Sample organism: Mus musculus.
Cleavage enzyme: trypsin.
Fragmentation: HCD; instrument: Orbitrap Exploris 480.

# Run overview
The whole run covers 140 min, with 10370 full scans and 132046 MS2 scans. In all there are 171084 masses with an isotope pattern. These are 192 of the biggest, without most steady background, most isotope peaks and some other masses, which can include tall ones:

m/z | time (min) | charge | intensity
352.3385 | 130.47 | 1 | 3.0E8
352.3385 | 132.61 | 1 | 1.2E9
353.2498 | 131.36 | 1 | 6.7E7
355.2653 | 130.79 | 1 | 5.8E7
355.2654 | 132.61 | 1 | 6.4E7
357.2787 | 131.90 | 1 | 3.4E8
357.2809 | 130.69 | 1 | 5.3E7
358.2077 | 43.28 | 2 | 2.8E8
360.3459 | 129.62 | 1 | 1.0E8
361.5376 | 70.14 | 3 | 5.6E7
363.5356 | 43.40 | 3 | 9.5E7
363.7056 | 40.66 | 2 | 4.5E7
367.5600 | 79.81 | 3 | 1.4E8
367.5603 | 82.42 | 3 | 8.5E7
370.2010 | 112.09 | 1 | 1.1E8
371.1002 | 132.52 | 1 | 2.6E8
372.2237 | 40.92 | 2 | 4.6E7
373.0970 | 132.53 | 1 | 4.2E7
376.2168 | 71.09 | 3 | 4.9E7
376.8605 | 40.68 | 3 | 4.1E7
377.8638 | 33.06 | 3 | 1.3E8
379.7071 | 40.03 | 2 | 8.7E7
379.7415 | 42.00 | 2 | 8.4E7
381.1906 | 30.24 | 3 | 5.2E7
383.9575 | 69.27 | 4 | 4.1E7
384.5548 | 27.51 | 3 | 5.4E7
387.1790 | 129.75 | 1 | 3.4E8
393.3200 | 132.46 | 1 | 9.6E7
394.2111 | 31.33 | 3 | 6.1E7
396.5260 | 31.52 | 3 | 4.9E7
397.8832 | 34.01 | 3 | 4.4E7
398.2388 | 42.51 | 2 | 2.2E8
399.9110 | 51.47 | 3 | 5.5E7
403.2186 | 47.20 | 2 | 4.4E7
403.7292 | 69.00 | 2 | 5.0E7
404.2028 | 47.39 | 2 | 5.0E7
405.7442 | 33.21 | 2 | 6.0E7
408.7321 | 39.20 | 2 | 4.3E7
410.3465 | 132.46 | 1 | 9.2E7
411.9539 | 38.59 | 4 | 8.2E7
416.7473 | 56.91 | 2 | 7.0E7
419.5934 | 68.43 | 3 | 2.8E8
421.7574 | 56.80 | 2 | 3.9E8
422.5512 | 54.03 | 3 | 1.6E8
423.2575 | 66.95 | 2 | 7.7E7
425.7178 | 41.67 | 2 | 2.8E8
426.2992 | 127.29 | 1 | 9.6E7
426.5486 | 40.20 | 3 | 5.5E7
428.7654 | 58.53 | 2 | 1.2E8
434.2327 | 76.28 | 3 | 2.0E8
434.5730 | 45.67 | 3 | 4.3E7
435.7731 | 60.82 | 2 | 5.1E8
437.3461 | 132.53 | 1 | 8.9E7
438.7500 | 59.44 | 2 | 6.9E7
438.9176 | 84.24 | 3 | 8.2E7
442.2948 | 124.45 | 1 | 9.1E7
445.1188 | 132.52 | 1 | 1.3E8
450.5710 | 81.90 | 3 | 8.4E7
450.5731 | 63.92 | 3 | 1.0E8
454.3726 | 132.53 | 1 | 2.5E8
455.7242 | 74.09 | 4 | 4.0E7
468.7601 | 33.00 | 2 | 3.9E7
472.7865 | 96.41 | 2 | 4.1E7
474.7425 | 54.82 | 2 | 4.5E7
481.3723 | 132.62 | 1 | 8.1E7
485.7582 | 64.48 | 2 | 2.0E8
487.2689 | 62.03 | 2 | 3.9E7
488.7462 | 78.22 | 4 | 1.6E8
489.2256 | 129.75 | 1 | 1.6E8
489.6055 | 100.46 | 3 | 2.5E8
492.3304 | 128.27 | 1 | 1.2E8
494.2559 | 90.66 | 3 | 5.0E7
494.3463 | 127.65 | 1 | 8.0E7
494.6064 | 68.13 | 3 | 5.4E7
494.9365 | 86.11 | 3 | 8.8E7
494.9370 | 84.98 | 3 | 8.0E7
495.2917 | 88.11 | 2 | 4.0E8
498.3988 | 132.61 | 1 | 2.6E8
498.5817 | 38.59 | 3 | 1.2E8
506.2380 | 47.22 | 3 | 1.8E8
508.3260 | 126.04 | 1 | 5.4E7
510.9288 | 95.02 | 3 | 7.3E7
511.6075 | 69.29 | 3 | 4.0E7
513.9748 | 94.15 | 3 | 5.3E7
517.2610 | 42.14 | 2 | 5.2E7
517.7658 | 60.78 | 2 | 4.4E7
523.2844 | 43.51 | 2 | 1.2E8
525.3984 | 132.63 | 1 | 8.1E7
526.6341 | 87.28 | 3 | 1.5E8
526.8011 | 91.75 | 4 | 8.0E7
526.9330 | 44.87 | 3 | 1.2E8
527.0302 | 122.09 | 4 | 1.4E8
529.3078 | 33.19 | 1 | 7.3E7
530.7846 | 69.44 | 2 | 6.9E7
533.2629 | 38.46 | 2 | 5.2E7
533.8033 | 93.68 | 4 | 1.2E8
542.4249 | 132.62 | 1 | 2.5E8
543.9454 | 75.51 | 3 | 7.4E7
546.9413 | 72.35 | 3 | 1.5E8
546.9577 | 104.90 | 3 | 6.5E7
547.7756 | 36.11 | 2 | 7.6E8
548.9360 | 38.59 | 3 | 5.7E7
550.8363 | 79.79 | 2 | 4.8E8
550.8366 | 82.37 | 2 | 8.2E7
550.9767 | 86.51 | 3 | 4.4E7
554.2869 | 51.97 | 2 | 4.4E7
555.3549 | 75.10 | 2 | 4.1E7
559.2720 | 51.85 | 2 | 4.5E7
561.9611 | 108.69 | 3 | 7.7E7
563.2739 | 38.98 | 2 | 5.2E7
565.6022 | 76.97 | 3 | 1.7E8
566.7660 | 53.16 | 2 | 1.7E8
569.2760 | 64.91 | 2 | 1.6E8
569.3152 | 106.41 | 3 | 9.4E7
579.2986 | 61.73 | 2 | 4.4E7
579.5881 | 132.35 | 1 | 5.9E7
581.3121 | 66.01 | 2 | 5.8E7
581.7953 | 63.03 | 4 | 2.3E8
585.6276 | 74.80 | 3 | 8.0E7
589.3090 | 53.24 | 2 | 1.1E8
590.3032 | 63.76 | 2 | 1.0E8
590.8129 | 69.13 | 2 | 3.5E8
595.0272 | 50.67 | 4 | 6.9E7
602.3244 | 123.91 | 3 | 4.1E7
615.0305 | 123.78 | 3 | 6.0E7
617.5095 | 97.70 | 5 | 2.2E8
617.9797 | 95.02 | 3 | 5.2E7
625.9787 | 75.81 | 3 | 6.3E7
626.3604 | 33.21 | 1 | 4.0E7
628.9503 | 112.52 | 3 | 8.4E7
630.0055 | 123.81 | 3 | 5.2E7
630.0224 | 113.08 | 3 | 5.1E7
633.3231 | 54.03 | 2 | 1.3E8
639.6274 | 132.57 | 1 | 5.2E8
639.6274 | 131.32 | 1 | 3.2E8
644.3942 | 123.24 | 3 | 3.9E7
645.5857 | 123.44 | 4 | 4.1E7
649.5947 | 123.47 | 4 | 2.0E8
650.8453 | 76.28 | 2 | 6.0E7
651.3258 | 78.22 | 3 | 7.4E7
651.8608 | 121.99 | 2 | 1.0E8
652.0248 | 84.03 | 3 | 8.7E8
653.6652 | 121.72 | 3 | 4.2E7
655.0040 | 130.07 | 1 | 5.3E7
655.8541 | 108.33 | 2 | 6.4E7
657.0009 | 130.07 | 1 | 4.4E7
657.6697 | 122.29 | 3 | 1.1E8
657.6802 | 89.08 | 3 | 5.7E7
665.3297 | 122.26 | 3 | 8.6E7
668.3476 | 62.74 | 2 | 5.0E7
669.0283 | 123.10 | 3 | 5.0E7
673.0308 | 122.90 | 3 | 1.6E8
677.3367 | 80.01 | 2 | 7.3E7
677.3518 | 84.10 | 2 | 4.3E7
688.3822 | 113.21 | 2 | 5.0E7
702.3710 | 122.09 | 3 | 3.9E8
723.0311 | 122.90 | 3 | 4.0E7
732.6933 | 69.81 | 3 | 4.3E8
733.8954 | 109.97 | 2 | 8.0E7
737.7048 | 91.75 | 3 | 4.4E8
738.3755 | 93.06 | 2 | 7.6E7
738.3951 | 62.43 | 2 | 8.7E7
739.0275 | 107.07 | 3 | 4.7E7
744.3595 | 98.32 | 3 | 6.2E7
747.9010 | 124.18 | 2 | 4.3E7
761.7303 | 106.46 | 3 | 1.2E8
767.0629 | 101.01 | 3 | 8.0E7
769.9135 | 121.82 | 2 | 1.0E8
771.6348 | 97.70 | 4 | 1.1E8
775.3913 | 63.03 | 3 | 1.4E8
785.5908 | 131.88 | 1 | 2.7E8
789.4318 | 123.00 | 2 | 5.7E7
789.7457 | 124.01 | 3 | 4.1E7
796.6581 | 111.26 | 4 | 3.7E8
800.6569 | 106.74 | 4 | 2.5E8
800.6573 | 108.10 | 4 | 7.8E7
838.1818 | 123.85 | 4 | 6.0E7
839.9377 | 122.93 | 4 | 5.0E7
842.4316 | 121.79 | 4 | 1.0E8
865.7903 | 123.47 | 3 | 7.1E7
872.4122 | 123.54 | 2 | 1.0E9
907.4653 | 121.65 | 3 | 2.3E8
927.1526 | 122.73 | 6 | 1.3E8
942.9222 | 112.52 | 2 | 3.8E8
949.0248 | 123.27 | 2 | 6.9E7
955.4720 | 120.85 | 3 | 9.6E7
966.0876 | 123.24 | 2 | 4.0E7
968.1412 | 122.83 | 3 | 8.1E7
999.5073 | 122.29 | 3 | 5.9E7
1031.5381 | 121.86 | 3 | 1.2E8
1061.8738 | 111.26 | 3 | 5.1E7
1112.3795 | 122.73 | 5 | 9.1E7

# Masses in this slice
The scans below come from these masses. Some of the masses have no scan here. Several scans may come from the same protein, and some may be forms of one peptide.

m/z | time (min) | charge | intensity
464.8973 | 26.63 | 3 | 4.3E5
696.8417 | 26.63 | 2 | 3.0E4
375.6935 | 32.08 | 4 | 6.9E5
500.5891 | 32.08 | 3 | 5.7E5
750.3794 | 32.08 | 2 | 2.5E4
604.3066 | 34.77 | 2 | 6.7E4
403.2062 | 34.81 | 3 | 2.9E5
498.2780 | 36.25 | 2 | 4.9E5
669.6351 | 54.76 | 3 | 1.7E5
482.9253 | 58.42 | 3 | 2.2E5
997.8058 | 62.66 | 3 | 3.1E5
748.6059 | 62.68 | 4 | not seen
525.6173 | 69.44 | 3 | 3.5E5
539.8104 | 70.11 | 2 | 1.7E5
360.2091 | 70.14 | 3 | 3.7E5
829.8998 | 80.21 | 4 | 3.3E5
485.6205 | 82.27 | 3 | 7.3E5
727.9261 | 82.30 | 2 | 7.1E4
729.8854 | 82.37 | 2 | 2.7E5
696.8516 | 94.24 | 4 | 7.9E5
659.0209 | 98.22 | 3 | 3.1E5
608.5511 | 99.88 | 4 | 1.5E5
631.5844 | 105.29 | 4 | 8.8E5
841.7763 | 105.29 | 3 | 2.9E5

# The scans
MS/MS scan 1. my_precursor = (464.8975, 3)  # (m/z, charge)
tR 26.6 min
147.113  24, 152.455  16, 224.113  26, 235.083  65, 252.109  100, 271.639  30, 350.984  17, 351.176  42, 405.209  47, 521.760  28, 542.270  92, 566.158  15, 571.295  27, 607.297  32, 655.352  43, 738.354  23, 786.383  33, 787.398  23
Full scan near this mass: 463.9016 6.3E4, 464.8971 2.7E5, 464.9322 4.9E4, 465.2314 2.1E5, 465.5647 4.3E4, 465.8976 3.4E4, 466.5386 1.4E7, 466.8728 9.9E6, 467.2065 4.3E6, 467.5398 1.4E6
Labelled peaks: 147.113: y1+ +K, 405.209: y5+, 542.270: y6+ +H, 271.639: y6++, 655.352: y7+ +L, 786.383: y8+ +M, 521.760: y11++ +AGQ, 571.295: y12++ +V, 252.109: b2+ +NH, 351.176: b3+ +V, 607.297: b6+ +AGQ, 235.083: b2-NH3+, 224.113: a2+
Putative peptide: NHVAGQMLHGGGSK
Certainty: 99%

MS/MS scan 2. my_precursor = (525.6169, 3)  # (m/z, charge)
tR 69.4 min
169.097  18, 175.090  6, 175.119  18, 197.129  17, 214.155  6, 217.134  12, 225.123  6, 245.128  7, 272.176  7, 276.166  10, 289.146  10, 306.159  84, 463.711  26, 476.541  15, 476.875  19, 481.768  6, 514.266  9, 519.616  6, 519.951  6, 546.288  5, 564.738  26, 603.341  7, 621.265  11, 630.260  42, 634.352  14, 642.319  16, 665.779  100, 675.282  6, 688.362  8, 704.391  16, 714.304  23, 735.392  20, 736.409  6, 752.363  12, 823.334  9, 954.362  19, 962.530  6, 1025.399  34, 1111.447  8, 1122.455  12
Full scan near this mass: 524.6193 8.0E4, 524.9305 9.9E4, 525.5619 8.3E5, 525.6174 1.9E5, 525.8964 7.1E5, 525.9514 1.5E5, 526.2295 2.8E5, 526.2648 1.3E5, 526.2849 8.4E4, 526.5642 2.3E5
Labelled peaks: 175.119: y1+ +R, 276.166: y2+ +T, 634.352: y5+ +TKE, 962.530: y8+ +NLT, 481.768: y8++, 546.288: y9++ +E, 225.123: b2-NH3+, 214.155: a2+, 519.616: p-H2O+++, 519.951: p-H2O+++ isotope
Putative peptide: QLELENLTTKETR
Certainty: 90%

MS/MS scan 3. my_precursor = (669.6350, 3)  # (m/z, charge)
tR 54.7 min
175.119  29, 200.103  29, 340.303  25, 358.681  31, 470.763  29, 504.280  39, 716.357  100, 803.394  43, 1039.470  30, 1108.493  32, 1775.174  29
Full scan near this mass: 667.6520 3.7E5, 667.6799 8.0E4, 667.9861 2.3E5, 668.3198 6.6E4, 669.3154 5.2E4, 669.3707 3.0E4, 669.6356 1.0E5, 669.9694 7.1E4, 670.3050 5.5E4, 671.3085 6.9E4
Labelled peaks: 175.119: y1+ +R, 504.280: y4+ +TEV, 716.357: y6+ +PD, 358.681: y6++, 803.394: y7+ +S, 1108.493: y10+ +SSM, 200.103: b2+ +AQ
Putative peptide: AQSSAMHSVSSMSPDTEVR
Certainty: 90%

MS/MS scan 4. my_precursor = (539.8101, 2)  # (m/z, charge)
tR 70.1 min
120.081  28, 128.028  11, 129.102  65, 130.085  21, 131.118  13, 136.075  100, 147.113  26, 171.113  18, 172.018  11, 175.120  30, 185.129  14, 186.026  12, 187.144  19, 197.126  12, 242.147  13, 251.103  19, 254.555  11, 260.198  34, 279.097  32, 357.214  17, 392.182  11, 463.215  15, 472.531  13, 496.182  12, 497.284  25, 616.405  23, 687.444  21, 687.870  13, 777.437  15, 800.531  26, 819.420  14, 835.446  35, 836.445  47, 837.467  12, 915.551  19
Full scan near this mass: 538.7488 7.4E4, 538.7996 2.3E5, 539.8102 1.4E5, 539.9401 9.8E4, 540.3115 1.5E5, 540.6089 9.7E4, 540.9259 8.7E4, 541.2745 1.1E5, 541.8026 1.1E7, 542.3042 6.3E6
Labelled peaks: 147.113: y1+ +K, 260.198: y2+ +L, 616.405: y5+ +IKD, 687.444: y6+ +A, 800.531: y7+ +L, 915.551: y8+ +D, 279.097: b2+ +YD, 392.182: b3+ +L, 463.215: b4+ +A, 819.420: b7+ +IKD, 129.102: y1-H2O+, 130.085: y1-NH3+, 357.214: y3-H2O+, 251.103: a2+, 185.129: internal-LA, 136.075: imm. Y
Putative peptide: YDLAIKDLK
Certainty: 99%

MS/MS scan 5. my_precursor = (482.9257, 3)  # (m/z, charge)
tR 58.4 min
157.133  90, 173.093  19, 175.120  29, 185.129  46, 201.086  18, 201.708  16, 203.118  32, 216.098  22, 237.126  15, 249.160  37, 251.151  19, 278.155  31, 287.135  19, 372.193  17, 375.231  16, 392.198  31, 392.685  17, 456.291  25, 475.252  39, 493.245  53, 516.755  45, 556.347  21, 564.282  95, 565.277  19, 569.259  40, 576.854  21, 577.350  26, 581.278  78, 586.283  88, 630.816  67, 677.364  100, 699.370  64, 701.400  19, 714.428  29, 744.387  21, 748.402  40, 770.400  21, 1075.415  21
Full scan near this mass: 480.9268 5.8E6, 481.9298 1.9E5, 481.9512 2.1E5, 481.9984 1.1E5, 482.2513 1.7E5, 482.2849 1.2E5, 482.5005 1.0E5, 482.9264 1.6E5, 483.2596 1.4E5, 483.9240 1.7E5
Labelled peaks: 278.155: y2+ +MK, 392.198: y3+ +N, 493.245: y4+ +T, 564.282: y5+ +A, 677.364: y6+ +L, 748.402: y7+ +A, 586.283: b5+, 699.370: b6+ +L, 770.400: b7+ +A, 569.259: b5-NH3+, 157.133: internal-LA-CO, 173.093: internal-AT, 185.129: internal-LA, 201.086: internal-AE, 216.098: internal-TN, 287.135: internal-ATN
Putative peptide: KAEEQLALATNMK
Certainty: 99%

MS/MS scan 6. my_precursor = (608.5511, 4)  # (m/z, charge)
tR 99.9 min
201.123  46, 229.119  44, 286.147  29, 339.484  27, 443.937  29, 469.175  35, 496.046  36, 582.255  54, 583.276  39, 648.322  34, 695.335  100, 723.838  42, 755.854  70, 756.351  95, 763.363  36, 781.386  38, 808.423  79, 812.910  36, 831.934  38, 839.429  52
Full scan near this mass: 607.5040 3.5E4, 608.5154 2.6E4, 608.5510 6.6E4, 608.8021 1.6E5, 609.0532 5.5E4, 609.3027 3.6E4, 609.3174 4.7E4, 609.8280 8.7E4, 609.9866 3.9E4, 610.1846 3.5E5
Labelled peaks: 583.276: y10++, 755.854: y13++ +SEE, 469.175: b4+, 582.255: b5+ +L, 695.335: b6+ +L, 808.423: b7+ +L, 756.351: y13++ isotope
Putative peptide: DSHELLLLSEESM(ox)KDAWGQVK
Certainty: 90%

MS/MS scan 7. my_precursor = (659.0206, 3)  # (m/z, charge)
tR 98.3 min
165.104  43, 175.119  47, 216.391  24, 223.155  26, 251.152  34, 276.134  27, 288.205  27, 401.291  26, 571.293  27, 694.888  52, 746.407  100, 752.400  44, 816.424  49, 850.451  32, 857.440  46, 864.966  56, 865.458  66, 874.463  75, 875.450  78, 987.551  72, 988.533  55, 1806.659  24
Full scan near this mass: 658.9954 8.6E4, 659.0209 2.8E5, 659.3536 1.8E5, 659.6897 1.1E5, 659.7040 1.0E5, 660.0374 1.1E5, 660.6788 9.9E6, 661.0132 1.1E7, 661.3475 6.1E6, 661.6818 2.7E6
Labelled peaks: 175.119: y1+ +R, 288.205: y2+ +I, 401.291: y3+ +I, 746.407: y6+ +TED, 874.463: y7+ +Q, 987.551: y8+ +I, 850.451: y15++, 276.134: b2+ +FQ, 857.440: y7-NH3+
Putative peptide: FQDAGKEVIIQTEDIIR
Certainty: 90%

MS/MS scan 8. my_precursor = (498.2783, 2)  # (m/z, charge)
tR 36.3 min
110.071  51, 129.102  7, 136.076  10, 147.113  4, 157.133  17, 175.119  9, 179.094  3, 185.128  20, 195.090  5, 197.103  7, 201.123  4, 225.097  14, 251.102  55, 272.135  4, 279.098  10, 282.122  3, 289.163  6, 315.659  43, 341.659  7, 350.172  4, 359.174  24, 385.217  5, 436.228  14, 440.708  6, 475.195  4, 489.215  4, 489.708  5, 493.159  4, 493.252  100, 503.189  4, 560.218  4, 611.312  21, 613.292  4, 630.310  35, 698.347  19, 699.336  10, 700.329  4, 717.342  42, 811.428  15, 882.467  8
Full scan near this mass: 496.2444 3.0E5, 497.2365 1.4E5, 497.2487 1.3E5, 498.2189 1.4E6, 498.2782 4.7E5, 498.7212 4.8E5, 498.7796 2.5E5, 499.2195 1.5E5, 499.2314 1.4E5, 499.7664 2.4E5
Labelled peaks: 147.113: y1+ +K, 385.217: y3+ +HT, 611.312: y5+ +PE, 698.347: y6+ +S, 811.428: y7+ +L, 882.467: y8+ +A, 185.128: b2+ +LA, 129.102: y1-H2O+, 157.133: a2+, 110.071: imm. H
Putative peptide: LALSPEHTK
Certainty: 99%
Looks chimeric with: DYSHGFGGR (2+, m/z 498.22): 175.119: y1+, 279.098: b2+, 289.163: y3+, 436.228: y4+, 493.252: y5+, 503.189: b4+, 630.310: y6+, 717.342: y7+

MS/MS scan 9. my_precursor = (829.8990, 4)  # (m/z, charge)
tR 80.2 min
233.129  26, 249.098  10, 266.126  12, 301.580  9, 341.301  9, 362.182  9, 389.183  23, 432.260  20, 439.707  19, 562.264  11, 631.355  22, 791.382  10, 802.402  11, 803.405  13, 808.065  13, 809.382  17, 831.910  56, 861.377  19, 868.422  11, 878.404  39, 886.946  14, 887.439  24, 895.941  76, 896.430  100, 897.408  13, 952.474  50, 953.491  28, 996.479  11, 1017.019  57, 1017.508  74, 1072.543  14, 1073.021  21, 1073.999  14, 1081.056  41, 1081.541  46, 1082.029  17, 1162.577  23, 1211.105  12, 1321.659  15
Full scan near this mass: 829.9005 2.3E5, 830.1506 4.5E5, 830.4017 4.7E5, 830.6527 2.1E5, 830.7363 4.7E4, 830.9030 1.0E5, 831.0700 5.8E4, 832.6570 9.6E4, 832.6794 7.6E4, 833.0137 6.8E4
Labelled peaks: 631.355: y5+, 996.479: y8+ +YSD, 1321.659: y11+ +PEV, 803.405: y13++ +QR, 831.910: y14++ +G, 895.941: y15++ +Q, 952.474: y16++ +L, 1017.019: y17++ +E, 1081.056: y18++ +Q, 1162.577: y19++ +Y, 1211.105: y20++ +P, 266.126: b2+ +QH, 809.382: b7+, 886.946: y15-H2O++, 887.439: y15-NH3++, 1072.543: y18-NH3++, 249.098: b2-NH3+, 362.182: b3-NH3+, 562.264: b5-NH3+, 791.382: b7-H2O+, 878.404: b8-H2O+, 439.707: b8-H2O++, 389.183: internal-PYQ
Putative peptide: QHIAETESPYQELQGQRPEVYSDLNTQR
Certainty: 90%

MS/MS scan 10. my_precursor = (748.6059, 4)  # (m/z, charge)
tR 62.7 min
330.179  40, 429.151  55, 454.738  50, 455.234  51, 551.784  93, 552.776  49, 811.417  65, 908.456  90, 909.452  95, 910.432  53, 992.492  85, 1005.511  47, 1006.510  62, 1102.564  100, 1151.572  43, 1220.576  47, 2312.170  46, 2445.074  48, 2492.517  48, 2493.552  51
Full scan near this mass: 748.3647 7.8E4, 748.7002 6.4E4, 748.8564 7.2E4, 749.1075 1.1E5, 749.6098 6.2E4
Labelled peaks: 811.417: y8+, 908.456: y9+ +P, 454.738: y9++, 1005.511: y10+ +P, 1102.564: y11+ +P, 551.784: y11++, 909.452: y9+ isotope
Putative peptide: IHPQSQPQEDTSPESDIPPPPNSSPPGR
Certainty: 60%
Other contenders: something unlisted (40%)

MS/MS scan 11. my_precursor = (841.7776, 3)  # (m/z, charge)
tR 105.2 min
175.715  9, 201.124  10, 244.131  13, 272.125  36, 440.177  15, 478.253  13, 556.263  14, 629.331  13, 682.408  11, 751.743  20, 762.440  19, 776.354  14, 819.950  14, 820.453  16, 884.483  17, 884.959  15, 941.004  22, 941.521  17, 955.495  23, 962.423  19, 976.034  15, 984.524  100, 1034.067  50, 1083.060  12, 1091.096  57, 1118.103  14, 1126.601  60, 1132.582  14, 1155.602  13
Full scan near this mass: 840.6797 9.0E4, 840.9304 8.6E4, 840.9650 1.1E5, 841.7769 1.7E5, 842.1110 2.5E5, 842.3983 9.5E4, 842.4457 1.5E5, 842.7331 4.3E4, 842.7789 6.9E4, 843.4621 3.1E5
Labelled peaks: 682.408: y6+, 955.495: y9+ +SGE, 478.253: y9++, 1155.602: y11+ +SL, 762.440: y14++ +RVI, 819.950: y15++ +D, 884.483: y16++ +E, 941.004: y17++ +I, 984.524: y18++ +S, 1034.067: y19++ +V, 1091.096: y20++ +N, 1126.601: y21++ +A, 272.125: b3+ +DGV, 556.263: b6+ +ANV, 976.034: y18-NH3++, 1118.103: y21-NH3++, 440.177: b5-NH3+, 244.131: a3+, 201.124: internal-SI, 820.453: y15++ isotope
Putative peptide: DGVANVSIEDRVISLSGEHSIIGR
Certainty: 90%

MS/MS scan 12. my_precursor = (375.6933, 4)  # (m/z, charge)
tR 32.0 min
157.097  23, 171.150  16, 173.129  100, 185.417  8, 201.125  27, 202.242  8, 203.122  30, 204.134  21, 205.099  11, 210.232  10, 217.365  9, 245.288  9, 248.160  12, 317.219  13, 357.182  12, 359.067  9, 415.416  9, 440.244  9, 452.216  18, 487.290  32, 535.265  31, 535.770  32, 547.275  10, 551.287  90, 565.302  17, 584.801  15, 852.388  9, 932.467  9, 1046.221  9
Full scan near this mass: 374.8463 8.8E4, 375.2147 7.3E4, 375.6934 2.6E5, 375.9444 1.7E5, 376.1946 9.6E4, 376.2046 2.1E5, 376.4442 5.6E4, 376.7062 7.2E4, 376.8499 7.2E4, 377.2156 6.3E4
Labelled peaks: 204.134: y2+ +GK, 317.219: y3+ +L, 547.275: y5+ +DD, 932.467: y8+ +EKQ, 535.265: y9++ +H, 357.182: y9+++, 584.801: y10++ +V, 205.099: a2+, 535.770: y9++ isotope
Putative peptide: TMVVHEKQDDLGK
Certainty: 99%

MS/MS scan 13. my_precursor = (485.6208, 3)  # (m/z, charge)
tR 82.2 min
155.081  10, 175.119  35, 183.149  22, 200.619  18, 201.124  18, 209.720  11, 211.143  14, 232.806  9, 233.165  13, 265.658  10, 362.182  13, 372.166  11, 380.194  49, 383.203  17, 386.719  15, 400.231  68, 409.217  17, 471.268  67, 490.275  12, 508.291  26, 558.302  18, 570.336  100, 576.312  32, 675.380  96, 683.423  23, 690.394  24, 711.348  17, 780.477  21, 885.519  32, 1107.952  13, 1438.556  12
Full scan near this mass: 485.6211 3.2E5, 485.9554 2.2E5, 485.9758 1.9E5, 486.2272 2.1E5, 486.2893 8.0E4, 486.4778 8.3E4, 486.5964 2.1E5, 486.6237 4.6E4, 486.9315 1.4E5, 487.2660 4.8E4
Labelled peaks: 175.119: y1+ +R, 400.231: y3+ +PQ, 200.619: y3++, 471.268: y4+ +A, 570.336: y5+ +V, 683.423: y6+ +L, 780.477: y7+ +P, 380.194: b3+ +ELH, 576.312: b5+ +PV, 675.380: b6+ +V, 386.719: b7++ +P, 885.519: b8+ +L, 383.203: y3-NH3+, 362.182: b3-H2O+, 558.302: b5-H2O+, 183.149: internal-PL-CO, 211.143: internal-PL
Putative peptide: ELHPVVPLVAPQR
Certainty: 99%

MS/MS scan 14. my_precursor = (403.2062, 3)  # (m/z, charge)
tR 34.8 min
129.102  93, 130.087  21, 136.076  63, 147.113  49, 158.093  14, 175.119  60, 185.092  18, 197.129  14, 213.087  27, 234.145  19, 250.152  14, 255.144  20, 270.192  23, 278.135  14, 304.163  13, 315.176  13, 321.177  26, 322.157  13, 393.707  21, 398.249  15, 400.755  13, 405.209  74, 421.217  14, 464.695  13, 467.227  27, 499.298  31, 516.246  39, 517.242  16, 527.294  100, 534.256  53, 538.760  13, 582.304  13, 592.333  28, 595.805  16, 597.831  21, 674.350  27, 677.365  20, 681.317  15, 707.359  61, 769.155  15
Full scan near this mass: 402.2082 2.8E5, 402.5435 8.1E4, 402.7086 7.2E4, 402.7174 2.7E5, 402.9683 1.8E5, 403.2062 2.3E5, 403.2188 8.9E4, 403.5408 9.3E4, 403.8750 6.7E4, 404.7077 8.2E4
Labelled peaks: 175.119: y1+ +R, 304.163: y2+ +E, 405.209: y3+ +T, 534.256: y4+ +E, 681.317: y5+ +F, 270.192: b2+ +LR, 398.249: b3+ +Q, 527.294: b4+ +E, 674.350: b5+ +F, 517.242: b8++ +ETE, 158.093: y1-NH3+, 516.246: y4-H2O+, 538.760: y8-H2O++, 255.144: b4-H2O++, 499.298: a4+
Putative peptide: LRQEFETER
Certainty: 99%

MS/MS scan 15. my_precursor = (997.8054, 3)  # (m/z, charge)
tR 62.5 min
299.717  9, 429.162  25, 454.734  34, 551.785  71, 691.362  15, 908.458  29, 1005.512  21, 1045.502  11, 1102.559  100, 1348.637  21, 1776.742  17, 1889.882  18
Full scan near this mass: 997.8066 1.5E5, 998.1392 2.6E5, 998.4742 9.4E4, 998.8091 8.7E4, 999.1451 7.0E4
Labelled peaks: 908.458: y9+, 454.734: y9++, 1005.512: y10+ +P, 1102.559: y11+ +P, 551.785: y11++, 691.362: b6+, 1045.502: b9+ +PQE, 1348.637: b12+ +DTS, 1776.742: b16+, 1889.882: b17+ +I, 429.162: internal-PESD
Putative peptide: IHPQSQPQEDTSPESDIPPPPNSSPPGR
Certainty: 90%

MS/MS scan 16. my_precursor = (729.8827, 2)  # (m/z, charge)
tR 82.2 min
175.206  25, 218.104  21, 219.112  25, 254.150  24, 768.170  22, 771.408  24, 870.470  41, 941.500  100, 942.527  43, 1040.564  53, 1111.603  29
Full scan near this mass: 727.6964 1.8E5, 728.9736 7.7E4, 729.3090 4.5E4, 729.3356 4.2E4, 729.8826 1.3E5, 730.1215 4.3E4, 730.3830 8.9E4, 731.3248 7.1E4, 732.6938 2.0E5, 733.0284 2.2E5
Labelled peaks: 870.470: y7+, 941.500: y8+ +A, 1040.564: y9+ +V, 1111.603: y10+ +A, 219.112: b2+ +FA
Putative peptide: FAEAVAVQLEPER
Certainty: 99%

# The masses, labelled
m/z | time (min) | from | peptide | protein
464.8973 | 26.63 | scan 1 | NHVAGQMLHGGGSK | Crat
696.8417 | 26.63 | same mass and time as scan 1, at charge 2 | NHVAGQMLHGGGSK | Crat
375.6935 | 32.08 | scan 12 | TMVVHEKQDDLGK | Sod1
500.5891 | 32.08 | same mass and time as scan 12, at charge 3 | TMVVHEKQDDLGK | Sod1
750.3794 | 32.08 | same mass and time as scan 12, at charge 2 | TMVVHEKQDDLGK | Sod1
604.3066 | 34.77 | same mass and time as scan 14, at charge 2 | LRQEFETER | Arhgap30
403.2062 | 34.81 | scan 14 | LRQEFETER | Arhgap30
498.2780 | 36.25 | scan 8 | LALSPEHTK | Ncf2
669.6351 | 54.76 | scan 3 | AQSSAMHSVSSMSPDTEVR | Ptpn1
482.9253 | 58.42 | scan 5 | KAEEQLALATNMK | Ncf2
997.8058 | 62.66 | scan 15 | IHPQSQPQEDTSPESDIPPPPNSSPPGR | Ncf2
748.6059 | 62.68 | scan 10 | IHPQSQPQEDTSPESDIPPPPNSSPPGR (uncertain) | Ncf2, if the peptide is right
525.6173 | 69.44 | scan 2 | QLELENLTTKETR | Ptpn1
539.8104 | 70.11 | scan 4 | YDLAIKDLK | Ncf2
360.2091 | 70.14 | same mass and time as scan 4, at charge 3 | YDLAIKDLK | Ncf2
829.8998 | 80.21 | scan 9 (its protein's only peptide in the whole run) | QHIAETESPYQELQGQRPEVYSDLNTQR | Tyrobp (rests on one peptide)
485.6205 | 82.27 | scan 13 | ELHPVVPLVAPQR | Arhgap30
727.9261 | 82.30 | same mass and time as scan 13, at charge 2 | ELHPVVPLVAPQR | Arhgap30
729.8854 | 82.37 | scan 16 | FAEAVAVQLEPER | Arhgap30
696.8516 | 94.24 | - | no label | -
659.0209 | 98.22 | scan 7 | FQDAGKEVIIQTEDIIR | Exoc6
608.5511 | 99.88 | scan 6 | DSHELLLLSEESM(ox)KDAWGQVK | Ncf2
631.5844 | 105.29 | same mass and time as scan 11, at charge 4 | DGVANVSIEDRVISLSGEHSIIGR | Sod1
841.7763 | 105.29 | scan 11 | DGVANVSIEDRVISLSGEHSIIGR | Sod1

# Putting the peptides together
- Scans 2 and 3: 2 peptides of Tyrosine-protein phosphatase non-receptor type 1 (Ptpn1, P35821). These scans cover residues 157-169 and 352-370 of its 432 residues.
- Scans 4, 5, 6, 8 and 15: 5 peptides of Neutrophil cytosol factor 2 (Ncf2, O70145). These scans cover residues 87-95, 139-151, 301-328, 382-390 and 397-417 of its 525 residues. Scan 10 may belong here too.
- Scans 11 and 12: 2 peptides of Superoxide dismutase [Cu-Zn] (Sod1, P08228). These scans cover residues 93-129 of its 154 residues.
- Scans 13, 14 and 16: 3 peptides of Rho GTPase-activating protein 30 (Arhgap30, Q640N3). These scans cover residues 66-74, 114-126 and 1072-1084 of its 1101 residues.